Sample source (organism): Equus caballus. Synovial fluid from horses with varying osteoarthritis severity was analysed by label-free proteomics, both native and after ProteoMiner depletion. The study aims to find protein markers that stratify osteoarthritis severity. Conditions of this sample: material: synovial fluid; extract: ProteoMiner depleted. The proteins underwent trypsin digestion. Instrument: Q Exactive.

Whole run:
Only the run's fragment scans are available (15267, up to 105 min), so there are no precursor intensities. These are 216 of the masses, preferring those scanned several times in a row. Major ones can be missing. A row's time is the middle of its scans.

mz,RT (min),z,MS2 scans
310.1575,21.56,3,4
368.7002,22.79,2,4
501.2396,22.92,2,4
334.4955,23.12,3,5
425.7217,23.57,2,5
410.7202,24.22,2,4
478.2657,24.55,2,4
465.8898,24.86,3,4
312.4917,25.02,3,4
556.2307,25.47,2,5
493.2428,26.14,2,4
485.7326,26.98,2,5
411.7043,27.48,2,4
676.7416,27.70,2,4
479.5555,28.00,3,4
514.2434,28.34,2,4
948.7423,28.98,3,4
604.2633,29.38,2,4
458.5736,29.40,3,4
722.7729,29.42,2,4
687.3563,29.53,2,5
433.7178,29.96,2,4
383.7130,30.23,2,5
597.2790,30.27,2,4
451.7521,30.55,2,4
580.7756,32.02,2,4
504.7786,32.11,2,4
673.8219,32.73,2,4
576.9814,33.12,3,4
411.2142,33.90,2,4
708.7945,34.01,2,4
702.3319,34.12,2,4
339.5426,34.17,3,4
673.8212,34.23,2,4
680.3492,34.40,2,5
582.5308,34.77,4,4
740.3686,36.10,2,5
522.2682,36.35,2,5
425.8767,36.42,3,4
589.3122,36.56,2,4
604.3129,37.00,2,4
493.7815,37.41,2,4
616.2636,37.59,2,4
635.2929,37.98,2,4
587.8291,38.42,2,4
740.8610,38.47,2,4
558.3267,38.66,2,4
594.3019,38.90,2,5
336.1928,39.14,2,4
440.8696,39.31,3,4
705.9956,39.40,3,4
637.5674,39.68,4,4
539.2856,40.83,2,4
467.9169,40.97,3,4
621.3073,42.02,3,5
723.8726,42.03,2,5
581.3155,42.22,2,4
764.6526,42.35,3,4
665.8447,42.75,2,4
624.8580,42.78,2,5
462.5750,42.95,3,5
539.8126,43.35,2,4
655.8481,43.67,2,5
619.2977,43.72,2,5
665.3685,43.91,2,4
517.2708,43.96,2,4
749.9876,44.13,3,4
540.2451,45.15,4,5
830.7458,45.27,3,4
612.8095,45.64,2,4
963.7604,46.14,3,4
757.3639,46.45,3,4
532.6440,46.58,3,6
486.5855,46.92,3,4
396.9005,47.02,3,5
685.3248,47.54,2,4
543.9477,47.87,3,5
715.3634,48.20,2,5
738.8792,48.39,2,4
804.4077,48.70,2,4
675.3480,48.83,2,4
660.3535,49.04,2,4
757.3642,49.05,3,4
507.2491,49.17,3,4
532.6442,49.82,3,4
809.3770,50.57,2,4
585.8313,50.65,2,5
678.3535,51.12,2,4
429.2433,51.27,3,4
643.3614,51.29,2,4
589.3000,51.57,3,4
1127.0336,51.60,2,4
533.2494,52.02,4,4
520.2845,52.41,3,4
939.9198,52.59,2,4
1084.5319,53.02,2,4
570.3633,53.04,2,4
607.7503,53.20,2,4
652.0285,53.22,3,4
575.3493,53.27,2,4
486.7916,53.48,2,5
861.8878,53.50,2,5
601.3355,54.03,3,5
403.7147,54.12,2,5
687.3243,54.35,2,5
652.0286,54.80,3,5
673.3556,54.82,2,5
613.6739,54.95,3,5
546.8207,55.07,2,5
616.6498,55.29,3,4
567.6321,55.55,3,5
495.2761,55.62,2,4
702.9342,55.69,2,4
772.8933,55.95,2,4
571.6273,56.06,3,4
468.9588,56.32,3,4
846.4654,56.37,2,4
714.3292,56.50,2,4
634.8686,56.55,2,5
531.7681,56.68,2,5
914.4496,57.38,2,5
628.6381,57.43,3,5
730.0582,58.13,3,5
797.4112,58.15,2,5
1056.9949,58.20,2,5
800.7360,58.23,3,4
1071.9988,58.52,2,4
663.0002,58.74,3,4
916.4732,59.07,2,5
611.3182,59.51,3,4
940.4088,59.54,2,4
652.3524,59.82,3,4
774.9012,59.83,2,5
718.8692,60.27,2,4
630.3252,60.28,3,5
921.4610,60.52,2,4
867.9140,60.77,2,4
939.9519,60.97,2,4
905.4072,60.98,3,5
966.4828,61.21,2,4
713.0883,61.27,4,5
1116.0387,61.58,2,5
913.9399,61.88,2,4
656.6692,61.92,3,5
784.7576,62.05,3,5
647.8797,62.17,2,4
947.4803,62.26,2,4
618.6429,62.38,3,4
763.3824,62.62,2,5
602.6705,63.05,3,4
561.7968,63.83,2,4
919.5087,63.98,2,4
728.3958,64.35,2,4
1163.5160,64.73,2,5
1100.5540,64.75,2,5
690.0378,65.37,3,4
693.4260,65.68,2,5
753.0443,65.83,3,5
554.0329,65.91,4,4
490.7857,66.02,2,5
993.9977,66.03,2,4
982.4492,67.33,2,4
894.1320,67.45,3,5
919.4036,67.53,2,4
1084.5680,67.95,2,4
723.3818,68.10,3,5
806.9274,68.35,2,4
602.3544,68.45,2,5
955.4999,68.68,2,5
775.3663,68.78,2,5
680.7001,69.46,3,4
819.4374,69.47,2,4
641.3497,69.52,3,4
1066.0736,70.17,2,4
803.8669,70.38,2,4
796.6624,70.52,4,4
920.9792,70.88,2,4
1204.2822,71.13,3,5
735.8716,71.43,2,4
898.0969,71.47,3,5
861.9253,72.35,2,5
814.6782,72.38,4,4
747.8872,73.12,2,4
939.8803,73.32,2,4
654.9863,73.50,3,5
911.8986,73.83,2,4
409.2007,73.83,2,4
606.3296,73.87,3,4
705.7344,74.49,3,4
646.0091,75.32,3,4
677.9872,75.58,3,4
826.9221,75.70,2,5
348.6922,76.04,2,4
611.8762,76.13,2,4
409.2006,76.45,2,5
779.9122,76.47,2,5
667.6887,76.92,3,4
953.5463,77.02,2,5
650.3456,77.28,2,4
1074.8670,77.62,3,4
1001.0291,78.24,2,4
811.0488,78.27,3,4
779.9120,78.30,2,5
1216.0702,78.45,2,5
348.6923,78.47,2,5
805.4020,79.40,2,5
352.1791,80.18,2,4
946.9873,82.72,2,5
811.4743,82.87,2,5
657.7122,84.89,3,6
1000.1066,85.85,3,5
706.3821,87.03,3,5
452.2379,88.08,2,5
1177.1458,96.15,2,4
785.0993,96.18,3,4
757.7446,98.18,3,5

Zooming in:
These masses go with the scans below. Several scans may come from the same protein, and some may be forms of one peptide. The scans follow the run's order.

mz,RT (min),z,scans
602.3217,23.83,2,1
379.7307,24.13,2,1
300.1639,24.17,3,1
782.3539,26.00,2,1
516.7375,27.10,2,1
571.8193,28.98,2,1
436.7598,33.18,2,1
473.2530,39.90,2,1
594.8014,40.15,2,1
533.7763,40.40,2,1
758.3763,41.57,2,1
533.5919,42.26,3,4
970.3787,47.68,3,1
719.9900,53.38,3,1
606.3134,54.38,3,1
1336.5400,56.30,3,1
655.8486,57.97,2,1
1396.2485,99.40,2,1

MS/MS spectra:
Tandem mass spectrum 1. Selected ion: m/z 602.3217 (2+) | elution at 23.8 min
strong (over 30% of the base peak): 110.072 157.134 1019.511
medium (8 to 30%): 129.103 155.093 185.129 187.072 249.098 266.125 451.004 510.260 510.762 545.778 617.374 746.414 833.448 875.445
Marked peaks: 617.374 y5, 746.414 y6 +E, 833.448 y7 +S, 1019.511 y9 +GE, 510.260 y9^2+, 545.778 y10^2+ +A, 185.129 b2 +LA, 129.103 y1-18, 157.134 a2, 187.072 int. GE, 510.762 y9^2+ 13C
Putative peptide: LAGESESNLRK (99%)

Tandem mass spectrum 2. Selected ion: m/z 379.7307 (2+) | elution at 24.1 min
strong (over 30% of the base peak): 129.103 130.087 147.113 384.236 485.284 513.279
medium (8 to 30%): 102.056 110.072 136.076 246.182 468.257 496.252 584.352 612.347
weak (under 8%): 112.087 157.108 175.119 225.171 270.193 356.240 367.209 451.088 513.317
Marked peaks: 147.113 y1 +K, 246.182 y2 +V, 384.236 b4, 513.279 b5 +E, 612.347 b6 +V, 129.103 y1-18, 130.087 y1-17, 367.209 b4-17, 496.252 b5-17, 356.240 a4, 485.284 a5, 584.352 a6, 102.056 Imm-E, 112.087 Imm-R-17
Putative peptide: RGVAEVK (95%)

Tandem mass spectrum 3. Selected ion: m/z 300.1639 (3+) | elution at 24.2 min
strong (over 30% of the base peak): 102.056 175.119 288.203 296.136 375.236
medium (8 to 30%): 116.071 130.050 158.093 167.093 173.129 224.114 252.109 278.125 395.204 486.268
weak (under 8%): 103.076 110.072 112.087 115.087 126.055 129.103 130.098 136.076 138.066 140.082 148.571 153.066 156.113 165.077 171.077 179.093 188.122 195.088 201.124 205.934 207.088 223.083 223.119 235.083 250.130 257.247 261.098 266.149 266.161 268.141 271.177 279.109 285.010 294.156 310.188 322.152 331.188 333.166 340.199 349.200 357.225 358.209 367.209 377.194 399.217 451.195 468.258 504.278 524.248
Marked peaks: 175.119 y1 +R, 288.203 y2 +L, 375.236 y3 +S, 188.122 y3^2+, 504.278 y4 +E, 395.204 b3 +HEK, 524.248 b4 +E, 158.093 y1-17, 271.177 y2-17, 357.225 y3-18, 358.209 y3-17, 486.268 y4-18, 377.194 b3-18, 367.209 a3, 294.156 precursor-18^3+, 102.056 Imm-E, 110.072 Imm-H, 112.087 Imm-R-17
Putative peptide: HEKESLR (95%)

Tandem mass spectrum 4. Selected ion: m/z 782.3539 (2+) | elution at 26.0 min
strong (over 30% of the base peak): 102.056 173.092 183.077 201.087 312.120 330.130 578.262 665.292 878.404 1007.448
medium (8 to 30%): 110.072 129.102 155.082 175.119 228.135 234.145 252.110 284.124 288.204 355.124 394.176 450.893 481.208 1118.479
Marked peaks: 234.145 y2 +SK, 394.176 y3 +C[+57.0215], 481.208 y4 +S, 578.262 y5 +P, 665.292 y6 +S, 878.404 y8 +NV, 1007.448 y9 +E, 201.087 b2 +EA, 330.130 b3 +E, 129.102 y1-18, 1118.479 y10-17, 183.077 b2-18, 312.120 b3-18, 102.056 a1, 173.092 a2, 228.135 int. VQ
Putative peptide: EAEVQENVSPSC[+57.0215]SK (99%)

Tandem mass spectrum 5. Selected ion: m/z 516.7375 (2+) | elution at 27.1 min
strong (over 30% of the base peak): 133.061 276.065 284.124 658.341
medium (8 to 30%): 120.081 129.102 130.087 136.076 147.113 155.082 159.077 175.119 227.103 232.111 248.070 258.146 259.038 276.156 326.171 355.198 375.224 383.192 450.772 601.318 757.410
Marked peaks: 147.113 y1 +K, 276.156 y2 +E, 375.224 y3 +V, 601.318 y5 +PE, 658.341 y6 +G, 757.410 y7 +V, 276.065 b2 +DC[+57.0215], 129.102 y1-18, 130.087 y1-17, 258.146 y2-18, 248.070 a2, 155.082 int. GP, 227.103 int. PE, 284.124 int. GPE, 326.171 int. PEV, 383.192 int. VGPE
Putative peptide: DC[+57.0215]VGPEVEK (99%)

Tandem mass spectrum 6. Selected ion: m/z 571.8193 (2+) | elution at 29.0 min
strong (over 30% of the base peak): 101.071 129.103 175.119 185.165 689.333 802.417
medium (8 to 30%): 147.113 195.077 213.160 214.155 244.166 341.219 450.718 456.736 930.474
Marked peaks: 175.119 y1 +R, 689.333 y7, 802.417 y8 +I, 930.474 y9 +Q, 213.160 b2 +IV, 341.219 b3 +Q, 456.736 y9-18^2+, 185.165 a2, 101.071 Imm-Q
Putative peptide: IVQIGGSNAQR (90%)

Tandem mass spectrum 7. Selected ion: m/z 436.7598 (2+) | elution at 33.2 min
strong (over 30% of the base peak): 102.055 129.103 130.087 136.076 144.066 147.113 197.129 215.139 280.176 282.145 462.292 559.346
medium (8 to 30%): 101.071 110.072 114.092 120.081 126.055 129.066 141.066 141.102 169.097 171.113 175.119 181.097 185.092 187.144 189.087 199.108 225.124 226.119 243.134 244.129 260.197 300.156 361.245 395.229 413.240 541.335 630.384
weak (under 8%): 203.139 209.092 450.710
Marked peaks: 147.113 y1 +K, 260.197 y2 +L, 361.245 y3 +T, 462.292 y4 +T, 559.346 y5 +P, 280.176 y5^2+, 630.384 y6 +A, 243.134 b2 +EL, 129.103 y1-18, 130.087 y1-17, 541.335 y5-18, 225.124 b2-18, 102.055 a1, 215.139 a2, 141.102 int. AP-28, 169.097 int. AP, 171.113 int. PT-28, 181.097 int. PT-18, 199.108 int. PT, 282.145 int. PTT-18, 300.156 int. PTT, 413.240 int. PTTL
Putative peptide: ELAPTTLK (99%)

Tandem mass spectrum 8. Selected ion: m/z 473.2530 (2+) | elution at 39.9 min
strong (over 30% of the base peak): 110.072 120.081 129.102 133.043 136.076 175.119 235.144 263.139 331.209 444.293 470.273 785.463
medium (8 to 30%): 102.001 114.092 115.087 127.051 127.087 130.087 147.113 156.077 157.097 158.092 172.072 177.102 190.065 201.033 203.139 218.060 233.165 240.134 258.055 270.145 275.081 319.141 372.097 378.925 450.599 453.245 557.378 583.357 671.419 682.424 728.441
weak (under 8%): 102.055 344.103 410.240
Marked peaks: 175.119 y1 +R, 331.209 y3 +GV, 444.293 y4 +L, 557.378 y5 +L, 671.419 y6 +N, 728.441 y7 +G, 785.463 y8 +G, 218.060 b2 +C[+57.0215]G, 275.081 b3 +G, 158.092 y1-17, 372.097 b4-17, 133.043 a1, 190.065 a2
Putative peptide: C[+57.0215]GGNLLGVR (99%)

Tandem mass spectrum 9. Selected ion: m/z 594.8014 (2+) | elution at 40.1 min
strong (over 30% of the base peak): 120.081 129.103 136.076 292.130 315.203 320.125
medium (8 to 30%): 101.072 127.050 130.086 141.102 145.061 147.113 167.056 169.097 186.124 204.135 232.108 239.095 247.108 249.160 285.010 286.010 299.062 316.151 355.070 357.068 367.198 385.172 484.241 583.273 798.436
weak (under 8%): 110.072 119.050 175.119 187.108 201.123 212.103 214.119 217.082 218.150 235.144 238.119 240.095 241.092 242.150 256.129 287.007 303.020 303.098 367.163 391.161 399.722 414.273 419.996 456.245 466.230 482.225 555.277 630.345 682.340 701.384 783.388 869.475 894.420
Marked peaks: 147.113 y1 +K, 218.150 y2 +A, 315.203 y3 +P, 414.273 y4 +V, 630.345 y6 +SE, 701.384 y7 +A, 798.436 y8 +P, 399.722 y8^2+, 869.475 y9 +A, 320.125 b2 +[+57.0215]-DF, 391.161 b3 +A, 129.103 y1-18, 130.086 y1-17, 201.123 y2-17, 145.061 a1, 292.130 a2, 238.119 int. PAS-18, 256.129 int. PAS, 316.151 int. SEV, 385.172 int. PASE, 484.241 int. PASEV, 120.081 Imm-F
Putative peptide: [+57.0215]-DFAPASEVPAK (50%) or D[+57.0215]FAPASEVPAK (15%)
Positional isomers that this scan does not fully resolve.

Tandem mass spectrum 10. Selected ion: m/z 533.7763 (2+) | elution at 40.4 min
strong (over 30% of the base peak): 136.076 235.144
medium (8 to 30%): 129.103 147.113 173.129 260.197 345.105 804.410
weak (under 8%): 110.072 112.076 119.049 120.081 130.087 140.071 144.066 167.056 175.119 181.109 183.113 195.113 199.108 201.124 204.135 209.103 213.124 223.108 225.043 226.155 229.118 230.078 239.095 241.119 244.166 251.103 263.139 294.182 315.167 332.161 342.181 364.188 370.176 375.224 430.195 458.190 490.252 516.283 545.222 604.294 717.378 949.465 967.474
Marked peaks: 147.113 y1 +K, 260.197 y2 +L, 375.224 y3 +D, 490.252 y4 +D, 604.294 y5 +N, 717.378 y6 +L, 804.410 y7 +S, 967.474 y8 +Y, 263.139 b2 +VY, 129.103 y1-18, 130.087 y1-17, 949.465 y8-18, 332.161 b3-18, 235.144 a2, 173.129 int. SL-28, 183.113 int. SL-18, 201.124 int. SL, 223.108 int. YS-28, 229.118 int. DL, 230.078 int. ND, 251.103 int. YS, 315.167 int. SLN, 345.105 int. NDD, 364.188 int. YSL, 430.195 int. SLND, 458.190 int. LNDD, 136.076 Imm-Y
Putative peptide: VYSLNDDLK (99%)

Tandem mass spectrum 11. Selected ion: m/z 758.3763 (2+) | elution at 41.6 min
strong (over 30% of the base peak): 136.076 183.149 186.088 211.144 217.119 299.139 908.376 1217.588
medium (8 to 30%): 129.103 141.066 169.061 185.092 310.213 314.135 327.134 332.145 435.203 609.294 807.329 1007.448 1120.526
Marked peaks: 435.203 y3 +C[+57.0215]QK, 807.329 y6 +NEE, 908.376 y7 +T, 1007.448 y8 +V, 1120.526 y9 +L, 1217.588 y10 +P, 609.294 y10^2+, 186.088 b2 +AN, 129.103 y1-18, 169.061 b2-17, 183.149 int. LP-28, 211.144 int. LP, 310.213 int. PLV
Putative peptide: ANLPLVTNEEC[+57.0215]QK (99%)

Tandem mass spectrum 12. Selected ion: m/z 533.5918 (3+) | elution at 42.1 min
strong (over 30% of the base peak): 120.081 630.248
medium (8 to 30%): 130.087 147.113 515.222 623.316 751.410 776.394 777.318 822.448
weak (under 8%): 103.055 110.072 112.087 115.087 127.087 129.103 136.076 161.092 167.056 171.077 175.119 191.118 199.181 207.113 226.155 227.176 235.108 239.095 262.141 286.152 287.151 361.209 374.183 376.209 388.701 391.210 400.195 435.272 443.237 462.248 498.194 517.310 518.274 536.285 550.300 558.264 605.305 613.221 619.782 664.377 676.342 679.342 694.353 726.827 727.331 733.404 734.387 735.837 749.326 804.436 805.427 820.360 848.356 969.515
Marked peaks: 147.113 y1 +K, 262.141 y2 +D, 361.209 y3 +V, 517.310 y4 +R, 664.377 y5 +F, 751.410 y6 +S, 376.209 y6^2+, 822.448 y7 +A, 969.515 y8 +F, 286.152 b2 +RE, 400.195 b3 +N, 515.222 b4 +D, 630.248 b5 +D, 777.318 b6 +F, 848.356 b7 +A, 619.782 b10^2+ +SFR, 726.827 b12^2+ +VD, 129.103 y1-18, 130.087 y1-17, 733.404 y6-18, 734.387 y6-17, 804.436 y7-18, 805.427 y7-17, 498.194 b4-17, 613.221 b5-17, 749.326 a6, 820.360 a7, 207.113 int. SF-28, 235.108 int. SF, 391.210 int. SFR, 462.248 int. ASFR, 518.274 int. FRVD, 112.087 Imm-R-17, 120.081 Imm-F, 727.331 b12^2+ 13C
Putative peptide: RENDDFASFRVDK (99%)

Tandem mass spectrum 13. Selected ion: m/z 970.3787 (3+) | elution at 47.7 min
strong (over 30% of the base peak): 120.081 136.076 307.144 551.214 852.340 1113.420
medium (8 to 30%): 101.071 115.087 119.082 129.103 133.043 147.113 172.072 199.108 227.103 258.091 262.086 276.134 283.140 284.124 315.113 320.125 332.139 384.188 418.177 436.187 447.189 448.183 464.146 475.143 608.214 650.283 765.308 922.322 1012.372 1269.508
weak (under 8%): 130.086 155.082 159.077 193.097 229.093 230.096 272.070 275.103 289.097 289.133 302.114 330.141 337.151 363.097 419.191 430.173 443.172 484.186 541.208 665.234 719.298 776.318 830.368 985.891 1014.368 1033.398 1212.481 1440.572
Marked peaks: 147.113 y1 +K, 307.144 y2 +C[+57.0215], 436.187 y3 +E, 551.214 y4 +D, 650.283 y5 +V, 765.308 y6 +D, 852.340 y7 +S, 1012.372 y8 +C[+57.0215], 1113.420 y9 +T, 1212.481 y10 +V, 1269.508 y11 +G, 1440.572 y13 +GN, 320.125 b3 +DGF, 448.183 b4 +Q, 608.214 b5 +C[+57.0215], 665.234 b6 +G, 922.322 b8 +PC[+57.0215], 129.103 y1-18, 130.086 y1-17, 289.133 y2-18, 418.177 y3-18, 985.891 y18-17^2+, 302.114 b3-18, 430.173 b4-18, 155.082 int. GP, 159.077 int. TG, 172.072 int. GN, 199.108 int. PE-28, 227.103 int. PE, 229.093 int. GNG, 230.096 int. PC[+57.0215]-28, 258.091 int. PC[+57.0215], 262.086 int. TC[+57.0215], 276.134 int. FQ, 284.124 int. PEG, 289.097 int. QC[+57.0215], 315.113 int. C[+57.0215]GP, 330.141 int. TGNG, 363.097 int. C[+57.0215]SD, 443.172 int. QC[+57.0215]GP, 447.189 int. PEGY, 464.146 int. TC[+57.0215]SD, 475.143 int. C[+57.0215]GPC[+57.0215], 484.186 int. PC[+57.0215]PE, 541.208 int. PC[+57.0215]PEG, 101.071 Imm-Q, 120.081 Imm-F, 133.043 Imm-C(cam), 136.076 Imm-Y
Putative peptide: DGFQC[+57.0215]GPC[+57.0215]PEGYTGNGVTC[+57.0215]SDVDEC[+57.0215]K (99%)

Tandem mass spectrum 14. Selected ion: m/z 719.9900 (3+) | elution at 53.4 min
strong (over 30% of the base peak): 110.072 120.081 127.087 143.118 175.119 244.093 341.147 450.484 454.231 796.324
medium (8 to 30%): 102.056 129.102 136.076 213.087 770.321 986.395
Marked peaks: 175.119 y1 +R, 770.321 y6, 986.395 y8 +SE, 796.324 y13^2+, 454.231 b4, 213.087 int. PD, 244.093 int. DQ, 341.147 int. PDQ, 102.056 Imm-E, 110.072 Imm-H, 120.081 Imm-F
Putative peptide: LPDQLPMTEFSEGDNH[+57.0215]DR (35%)

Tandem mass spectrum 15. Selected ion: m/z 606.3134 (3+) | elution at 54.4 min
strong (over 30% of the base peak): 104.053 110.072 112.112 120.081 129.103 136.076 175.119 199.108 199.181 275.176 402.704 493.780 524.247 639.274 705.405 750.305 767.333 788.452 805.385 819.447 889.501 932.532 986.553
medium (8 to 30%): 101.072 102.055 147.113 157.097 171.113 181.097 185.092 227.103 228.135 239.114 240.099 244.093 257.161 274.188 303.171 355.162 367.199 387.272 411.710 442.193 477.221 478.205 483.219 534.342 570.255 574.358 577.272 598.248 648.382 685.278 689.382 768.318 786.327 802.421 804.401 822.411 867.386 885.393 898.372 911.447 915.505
Marked peaks: 175.119 y1 +R, 274.188 y2 +V, 387.272 y3 +I, 534.342 y4 +F, 648.382 y5 +N, 705.405 y6 +G, 819.447 y7 +N, 932.532 y8 +L, 185.092 b2 +SP, 442.193 b4 +EQ, 570.255 b5 +Q, 685.278 b6 +D, 786.327 b7 +T, 885.393 b8 +V, 257.161 y2-17, 802.421 y7-17, 915.505 y8-17, 768.318 b7-18, 867.386 b8-18, 157.097 a2, 355.162 int. PEQ, 483.219 int. PEQQ, 598.248 int. PEQQD, 101.072 Imm-Q, 102.055 Imm-E, 120.081 Imm-F
Putative peptide: SPEQQDTVLNGNFIVR (99%)
Another precursor seems to contribute: ILPTVDGSLGLK [z=2] - 147.113 y1, 574.358 y6, 689.382 y7, 788.452 y8, 889.501 y9, 986.553 y10

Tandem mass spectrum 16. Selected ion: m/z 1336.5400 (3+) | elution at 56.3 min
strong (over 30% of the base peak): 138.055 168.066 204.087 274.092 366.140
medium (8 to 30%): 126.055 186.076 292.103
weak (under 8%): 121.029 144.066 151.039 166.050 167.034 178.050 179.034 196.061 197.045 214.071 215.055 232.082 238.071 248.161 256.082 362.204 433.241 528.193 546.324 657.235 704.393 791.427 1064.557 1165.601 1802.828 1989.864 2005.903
Marked peaks: 248.161 y2 +TK, 362.204 y3 +N, 433.241 y4 +A, 546.324 y5 +L, 704.393 y7 +SA, 791.427 y8 +S, 1064.557 y11 +SSV, 1165.601 y12 +T, 138.055 ox HexNAc fragment, 144.066 ox HexNAc fragment, 168.066 ox HexNAc-2H2O, 186.076 ox HexNAc-H2O, 204.087 ox HexNAc, 274.092 ox NeuAc-H2O, 292.103 ox NeuAc, 366.140 ox HexHexNAc, 528.193 ox Hex2HexNAc, 657.235 ox HexHexNAcNeuAc, 1802.828 Y0, 2005.903 Y1
Putative peptide: DFN[+2204.7724]C[+57.0215]TTSSVSSALANTK (90%)

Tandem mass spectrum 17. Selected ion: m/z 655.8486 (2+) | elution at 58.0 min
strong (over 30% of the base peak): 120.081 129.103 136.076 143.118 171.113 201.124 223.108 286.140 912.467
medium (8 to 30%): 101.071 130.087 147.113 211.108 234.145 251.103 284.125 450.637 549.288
Marked peaks: 147.113 y1 +K, 234.145 y2 +S, 549.288 y5 +TVD, 912.467 y8 +YSL, 171.113 b2 +GI, 286.140 b3 +D, 129.103 y1-18, 130.087 y1-17, 143.118 a2, 201.124 int. SL, 223.108 int. YS-28, 251.103 int. YS, 136.076 Imm-Y
Putative peptide: GIDIYSLTVDSK (99%)

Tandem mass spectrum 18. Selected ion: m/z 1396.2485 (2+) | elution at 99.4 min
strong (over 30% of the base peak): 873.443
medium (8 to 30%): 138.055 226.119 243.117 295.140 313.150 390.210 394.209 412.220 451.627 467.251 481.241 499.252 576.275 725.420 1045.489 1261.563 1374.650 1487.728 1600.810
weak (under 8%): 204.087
Marked peaks: 390.210 y3 +TNR, 576.275 y5 +GE, 873.443 y8 +PTV, 1045.489 y10 +GD, 1261.563 y12 +TD, 1374.650 y13 +L, 1487.728 y14 +L, 1600.810 y15 +I, 467.251 b4, 226.119 int. PAG, 313.150 int. PAGS, 412.220 int. PAGSV, 499.252 int. PAGSVS
Putative peptide: [-17.0265]-QELLPAGSVSLIILLTDGDPTVGETNR (90%)

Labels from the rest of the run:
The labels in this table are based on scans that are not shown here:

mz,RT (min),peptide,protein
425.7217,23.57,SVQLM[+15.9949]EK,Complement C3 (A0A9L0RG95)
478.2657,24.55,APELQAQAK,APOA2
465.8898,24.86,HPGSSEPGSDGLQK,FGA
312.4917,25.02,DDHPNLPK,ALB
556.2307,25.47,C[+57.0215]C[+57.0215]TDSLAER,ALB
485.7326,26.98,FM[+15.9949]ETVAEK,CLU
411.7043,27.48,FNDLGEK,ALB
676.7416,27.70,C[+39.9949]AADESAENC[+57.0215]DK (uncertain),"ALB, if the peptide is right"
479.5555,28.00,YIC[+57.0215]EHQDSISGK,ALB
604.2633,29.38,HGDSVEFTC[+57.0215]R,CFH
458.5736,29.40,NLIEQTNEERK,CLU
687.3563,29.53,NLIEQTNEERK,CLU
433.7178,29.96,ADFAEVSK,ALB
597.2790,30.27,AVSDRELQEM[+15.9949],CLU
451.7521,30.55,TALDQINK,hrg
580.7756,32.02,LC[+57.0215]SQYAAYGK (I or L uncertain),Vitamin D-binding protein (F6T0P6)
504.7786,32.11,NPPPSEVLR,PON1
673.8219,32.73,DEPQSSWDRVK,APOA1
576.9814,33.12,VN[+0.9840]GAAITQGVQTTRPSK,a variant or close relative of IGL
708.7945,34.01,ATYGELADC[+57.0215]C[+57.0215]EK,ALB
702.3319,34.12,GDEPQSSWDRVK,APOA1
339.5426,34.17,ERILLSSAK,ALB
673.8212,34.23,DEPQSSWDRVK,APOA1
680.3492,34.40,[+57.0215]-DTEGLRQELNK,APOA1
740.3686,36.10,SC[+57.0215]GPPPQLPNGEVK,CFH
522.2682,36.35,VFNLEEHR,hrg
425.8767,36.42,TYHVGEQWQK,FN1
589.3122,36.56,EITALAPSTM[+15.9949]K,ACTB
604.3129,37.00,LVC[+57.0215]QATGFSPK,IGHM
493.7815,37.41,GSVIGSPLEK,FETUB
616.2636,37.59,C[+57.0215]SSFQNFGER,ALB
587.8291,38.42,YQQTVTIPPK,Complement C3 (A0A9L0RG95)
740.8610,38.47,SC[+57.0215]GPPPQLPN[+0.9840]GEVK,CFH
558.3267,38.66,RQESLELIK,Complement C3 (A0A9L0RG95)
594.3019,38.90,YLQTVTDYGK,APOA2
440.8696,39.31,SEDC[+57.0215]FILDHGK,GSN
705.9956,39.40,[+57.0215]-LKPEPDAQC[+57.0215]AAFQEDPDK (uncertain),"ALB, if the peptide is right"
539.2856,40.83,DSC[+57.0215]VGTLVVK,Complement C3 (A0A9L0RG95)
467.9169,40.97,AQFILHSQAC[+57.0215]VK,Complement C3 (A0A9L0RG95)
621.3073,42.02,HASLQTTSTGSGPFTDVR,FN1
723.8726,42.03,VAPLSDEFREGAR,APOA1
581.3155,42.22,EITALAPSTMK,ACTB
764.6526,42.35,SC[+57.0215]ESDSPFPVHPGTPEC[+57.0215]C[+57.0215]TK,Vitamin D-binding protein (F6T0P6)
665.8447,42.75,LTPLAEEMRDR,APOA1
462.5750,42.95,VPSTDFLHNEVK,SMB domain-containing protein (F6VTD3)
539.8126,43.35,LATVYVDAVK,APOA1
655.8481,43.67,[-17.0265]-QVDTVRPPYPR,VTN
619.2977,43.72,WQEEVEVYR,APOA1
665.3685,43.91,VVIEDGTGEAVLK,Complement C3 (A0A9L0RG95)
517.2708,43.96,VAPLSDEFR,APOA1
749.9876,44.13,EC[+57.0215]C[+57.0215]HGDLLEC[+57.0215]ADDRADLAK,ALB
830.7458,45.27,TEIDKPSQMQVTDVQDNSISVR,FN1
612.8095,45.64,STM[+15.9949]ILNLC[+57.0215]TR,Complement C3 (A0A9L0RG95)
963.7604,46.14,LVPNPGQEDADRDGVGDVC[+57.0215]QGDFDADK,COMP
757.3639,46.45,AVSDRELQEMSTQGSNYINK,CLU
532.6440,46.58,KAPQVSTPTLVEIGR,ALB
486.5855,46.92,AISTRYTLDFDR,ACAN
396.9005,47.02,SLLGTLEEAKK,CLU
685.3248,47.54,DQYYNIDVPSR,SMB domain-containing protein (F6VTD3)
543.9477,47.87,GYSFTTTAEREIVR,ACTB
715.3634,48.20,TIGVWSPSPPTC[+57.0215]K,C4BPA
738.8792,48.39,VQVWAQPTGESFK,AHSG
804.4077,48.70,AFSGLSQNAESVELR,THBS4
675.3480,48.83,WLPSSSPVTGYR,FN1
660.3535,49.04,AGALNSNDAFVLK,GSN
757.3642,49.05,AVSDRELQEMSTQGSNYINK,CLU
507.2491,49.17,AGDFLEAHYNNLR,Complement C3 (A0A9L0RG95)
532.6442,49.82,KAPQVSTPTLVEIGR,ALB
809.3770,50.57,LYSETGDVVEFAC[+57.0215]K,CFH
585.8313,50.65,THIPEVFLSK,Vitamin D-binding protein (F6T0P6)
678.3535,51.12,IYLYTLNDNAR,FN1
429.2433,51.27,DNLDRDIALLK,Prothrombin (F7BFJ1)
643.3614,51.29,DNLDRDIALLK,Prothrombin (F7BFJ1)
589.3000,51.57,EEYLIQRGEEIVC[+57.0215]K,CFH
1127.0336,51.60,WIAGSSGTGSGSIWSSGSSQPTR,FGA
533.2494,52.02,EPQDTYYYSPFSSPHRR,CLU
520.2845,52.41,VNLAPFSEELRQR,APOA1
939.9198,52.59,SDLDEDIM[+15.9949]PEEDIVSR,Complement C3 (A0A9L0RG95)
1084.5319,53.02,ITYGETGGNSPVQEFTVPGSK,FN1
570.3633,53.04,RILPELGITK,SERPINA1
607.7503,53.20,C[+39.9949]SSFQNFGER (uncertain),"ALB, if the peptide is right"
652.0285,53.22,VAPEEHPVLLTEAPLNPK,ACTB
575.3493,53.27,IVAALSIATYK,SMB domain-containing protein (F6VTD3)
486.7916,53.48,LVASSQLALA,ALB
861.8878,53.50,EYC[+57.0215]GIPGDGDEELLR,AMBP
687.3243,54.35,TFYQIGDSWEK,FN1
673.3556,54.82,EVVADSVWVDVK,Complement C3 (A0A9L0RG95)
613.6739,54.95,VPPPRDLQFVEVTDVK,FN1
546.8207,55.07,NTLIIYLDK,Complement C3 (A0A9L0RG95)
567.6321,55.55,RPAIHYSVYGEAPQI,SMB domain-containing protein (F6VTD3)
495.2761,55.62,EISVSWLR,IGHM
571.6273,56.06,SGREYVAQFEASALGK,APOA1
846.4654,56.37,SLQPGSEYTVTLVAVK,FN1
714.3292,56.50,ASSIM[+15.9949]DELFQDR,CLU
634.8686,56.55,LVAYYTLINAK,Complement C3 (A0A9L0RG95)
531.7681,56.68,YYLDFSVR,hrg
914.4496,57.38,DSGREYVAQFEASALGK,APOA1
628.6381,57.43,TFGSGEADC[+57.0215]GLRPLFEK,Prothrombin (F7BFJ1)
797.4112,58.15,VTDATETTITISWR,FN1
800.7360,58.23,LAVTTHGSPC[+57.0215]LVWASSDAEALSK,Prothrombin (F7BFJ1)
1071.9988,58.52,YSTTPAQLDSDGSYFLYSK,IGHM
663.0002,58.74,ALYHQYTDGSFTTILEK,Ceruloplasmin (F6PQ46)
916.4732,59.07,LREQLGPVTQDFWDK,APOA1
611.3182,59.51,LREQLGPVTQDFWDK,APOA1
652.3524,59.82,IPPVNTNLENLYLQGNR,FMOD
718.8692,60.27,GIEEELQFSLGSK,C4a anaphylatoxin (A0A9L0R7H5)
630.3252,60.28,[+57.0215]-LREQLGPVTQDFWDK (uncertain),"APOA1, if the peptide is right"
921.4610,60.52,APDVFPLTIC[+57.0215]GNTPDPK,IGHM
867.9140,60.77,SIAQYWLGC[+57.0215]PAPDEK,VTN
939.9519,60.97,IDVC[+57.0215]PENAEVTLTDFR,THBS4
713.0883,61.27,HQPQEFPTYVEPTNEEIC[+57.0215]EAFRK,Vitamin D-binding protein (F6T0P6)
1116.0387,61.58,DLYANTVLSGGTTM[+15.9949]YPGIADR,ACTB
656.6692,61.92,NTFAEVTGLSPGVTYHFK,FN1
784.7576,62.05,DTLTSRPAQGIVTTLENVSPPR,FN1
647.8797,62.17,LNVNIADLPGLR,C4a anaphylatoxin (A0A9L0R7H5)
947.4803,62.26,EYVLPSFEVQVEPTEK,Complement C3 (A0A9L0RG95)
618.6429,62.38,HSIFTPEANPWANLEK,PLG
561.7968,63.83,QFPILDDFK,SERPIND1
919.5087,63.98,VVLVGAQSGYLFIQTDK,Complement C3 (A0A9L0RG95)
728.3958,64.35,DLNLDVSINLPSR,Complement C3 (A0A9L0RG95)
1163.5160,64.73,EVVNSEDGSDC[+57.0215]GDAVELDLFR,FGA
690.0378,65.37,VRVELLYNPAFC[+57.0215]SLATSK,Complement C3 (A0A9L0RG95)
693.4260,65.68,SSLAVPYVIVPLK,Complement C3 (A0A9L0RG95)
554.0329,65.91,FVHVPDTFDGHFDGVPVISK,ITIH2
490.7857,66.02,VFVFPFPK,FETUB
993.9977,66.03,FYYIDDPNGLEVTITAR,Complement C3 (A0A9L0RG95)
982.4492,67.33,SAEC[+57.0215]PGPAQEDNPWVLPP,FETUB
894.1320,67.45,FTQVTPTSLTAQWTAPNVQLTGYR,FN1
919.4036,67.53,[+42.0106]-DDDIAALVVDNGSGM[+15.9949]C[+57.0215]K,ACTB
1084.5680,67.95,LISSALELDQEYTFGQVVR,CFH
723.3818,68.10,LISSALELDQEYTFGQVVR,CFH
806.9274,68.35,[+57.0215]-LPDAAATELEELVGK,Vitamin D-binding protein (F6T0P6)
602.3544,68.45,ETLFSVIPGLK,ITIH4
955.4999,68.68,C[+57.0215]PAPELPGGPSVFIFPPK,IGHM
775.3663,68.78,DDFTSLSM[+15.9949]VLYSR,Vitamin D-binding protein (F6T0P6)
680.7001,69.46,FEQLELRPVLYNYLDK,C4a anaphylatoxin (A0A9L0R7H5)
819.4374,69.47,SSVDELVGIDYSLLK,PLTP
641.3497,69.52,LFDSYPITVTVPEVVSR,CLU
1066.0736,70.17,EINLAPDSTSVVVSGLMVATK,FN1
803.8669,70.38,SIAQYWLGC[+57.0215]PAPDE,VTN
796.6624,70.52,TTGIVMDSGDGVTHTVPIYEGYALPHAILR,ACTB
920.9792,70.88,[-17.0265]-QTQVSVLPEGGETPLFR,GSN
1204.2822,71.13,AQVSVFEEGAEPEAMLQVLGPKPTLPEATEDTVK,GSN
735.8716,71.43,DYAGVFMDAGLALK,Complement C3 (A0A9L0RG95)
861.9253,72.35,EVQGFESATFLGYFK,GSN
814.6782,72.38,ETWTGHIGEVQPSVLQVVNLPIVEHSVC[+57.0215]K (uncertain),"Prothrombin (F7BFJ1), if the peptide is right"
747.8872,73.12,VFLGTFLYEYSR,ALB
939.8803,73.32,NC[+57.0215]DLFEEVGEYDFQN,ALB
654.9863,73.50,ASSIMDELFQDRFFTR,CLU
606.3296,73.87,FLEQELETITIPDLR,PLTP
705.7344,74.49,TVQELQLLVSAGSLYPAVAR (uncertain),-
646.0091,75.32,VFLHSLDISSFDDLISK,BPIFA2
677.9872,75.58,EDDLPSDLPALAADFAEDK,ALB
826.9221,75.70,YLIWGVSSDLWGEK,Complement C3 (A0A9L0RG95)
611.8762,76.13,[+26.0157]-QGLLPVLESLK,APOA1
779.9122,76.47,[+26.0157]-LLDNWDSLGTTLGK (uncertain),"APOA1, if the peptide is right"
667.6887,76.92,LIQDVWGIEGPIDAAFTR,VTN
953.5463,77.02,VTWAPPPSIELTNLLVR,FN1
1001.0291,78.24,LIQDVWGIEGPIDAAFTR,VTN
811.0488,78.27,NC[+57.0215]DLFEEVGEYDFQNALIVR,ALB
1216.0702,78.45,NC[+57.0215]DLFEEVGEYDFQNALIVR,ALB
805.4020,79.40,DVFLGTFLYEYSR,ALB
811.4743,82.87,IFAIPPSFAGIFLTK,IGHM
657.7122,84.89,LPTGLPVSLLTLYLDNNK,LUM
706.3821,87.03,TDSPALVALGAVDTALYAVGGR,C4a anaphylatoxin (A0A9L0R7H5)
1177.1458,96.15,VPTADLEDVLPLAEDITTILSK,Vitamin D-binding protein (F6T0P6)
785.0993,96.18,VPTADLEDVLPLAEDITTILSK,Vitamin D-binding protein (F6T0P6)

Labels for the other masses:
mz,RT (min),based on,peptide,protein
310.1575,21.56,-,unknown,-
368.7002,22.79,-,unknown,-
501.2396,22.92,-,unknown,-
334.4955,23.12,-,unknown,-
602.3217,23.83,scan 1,LAGESESNLRK,VCP
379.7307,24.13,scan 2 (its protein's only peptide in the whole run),RGVAEVK,SAM domain-containing protein (A0A5F5PKV4) (rests on one peptide)
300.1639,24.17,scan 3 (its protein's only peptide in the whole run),HEKESLR,FMN1 (rests on one peptide)
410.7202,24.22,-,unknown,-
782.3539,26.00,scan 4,EAEVQENVSPSC[+57.0215]SK,APOB
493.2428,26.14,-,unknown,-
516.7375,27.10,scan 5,DC[+57.0215]VGPEVEK,PGK1
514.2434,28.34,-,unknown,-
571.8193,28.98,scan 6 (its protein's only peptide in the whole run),IVQIGGSNAQR,TTC38 (rests on one peptide)
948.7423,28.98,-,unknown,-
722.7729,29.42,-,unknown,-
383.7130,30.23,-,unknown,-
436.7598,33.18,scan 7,ELAPTTLK,Uncharacterized protein (A0A9L0SX36)
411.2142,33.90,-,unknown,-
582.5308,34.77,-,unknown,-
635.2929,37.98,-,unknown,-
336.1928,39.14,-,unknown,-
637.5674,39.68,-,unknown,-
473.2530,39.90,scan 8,C[+57.0215]GGNLLGVR,ACAN
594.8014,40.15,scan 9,[+57.0215]-DFAPASEVPAK (uncertain),"Uncharacterized protein (A0A9L0SX36), if the peptide is right"
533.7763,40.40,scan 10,VYSLNDDLK,Complement C5 (A0A9L0RMF3)
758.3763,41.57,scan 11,ANLPLVTNEEC[+57.0215]QK,KLKB1
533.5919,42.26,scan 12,RENDDFASFRVDK,hrg
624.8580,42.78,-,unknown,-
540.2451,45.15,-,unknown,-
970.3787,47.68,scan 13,DGFQC[+57.0215]GPC[+57.0215]PEGYTGNGVTC[+57.0215]SDVDEC[+57.0215]K,THBS4
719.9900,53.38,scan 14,LPDQLPMTEFSEGDNH[+57.0215]DR (only a guess),"CLU, if the peptide is right"
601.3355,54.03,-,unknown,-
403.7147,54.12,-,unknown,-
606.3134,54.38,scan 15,SPEQQDTVLNGNFIVR,ITIH4
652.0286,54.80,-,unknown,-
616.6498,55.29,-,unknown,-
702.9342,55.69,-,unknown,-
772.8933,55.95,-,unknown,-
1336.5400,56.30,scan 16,DFN[+2204.7724]C[+57.0215]TTSSVSSALANTK,hrg
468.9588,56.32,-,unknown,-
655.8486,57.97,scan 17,GIDIYSLTVDSK,ITIH4
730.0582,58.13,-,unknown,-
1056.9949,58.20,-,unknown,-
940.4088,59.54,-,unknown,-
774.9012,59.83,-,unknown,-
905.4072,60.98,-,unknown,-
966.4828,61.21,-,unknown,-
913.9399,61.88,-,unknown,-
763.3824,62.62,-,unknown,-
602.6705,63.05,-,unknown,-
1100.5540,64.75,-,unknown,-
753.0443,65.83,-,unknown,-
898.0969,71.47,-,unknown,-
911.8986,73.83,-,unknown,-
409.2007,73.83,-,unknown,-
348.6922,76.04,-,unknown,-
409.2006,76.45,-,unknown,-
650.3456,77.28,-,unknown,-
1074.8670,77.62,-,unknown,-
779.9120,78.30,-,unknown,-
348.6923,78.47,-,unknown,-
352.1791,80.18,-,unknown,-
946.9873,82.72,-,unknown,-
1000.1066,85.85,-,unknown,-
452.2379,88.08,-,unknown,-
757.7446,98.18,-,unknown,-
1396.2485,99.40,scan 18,[-17.0265]-QELLPAGSVSLIILLTDGDPTVGETNR,ITIH4

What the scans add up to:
- Scans 12 and 16: 2 peptides of Histidine-rich glycoprotein (hrg, A0A915VF08). These scans cover residues 126-142 and 170-182 of its 509 residues.
- Scans 15, 17 and 18: 3 peptides of Inter-alpha-trypsin inhibitor heavy chain 4 (ITIH4, A0A3Q2H3F6). These scans cover residues 108-119, 301-316 and 445-471 of its 984 residues.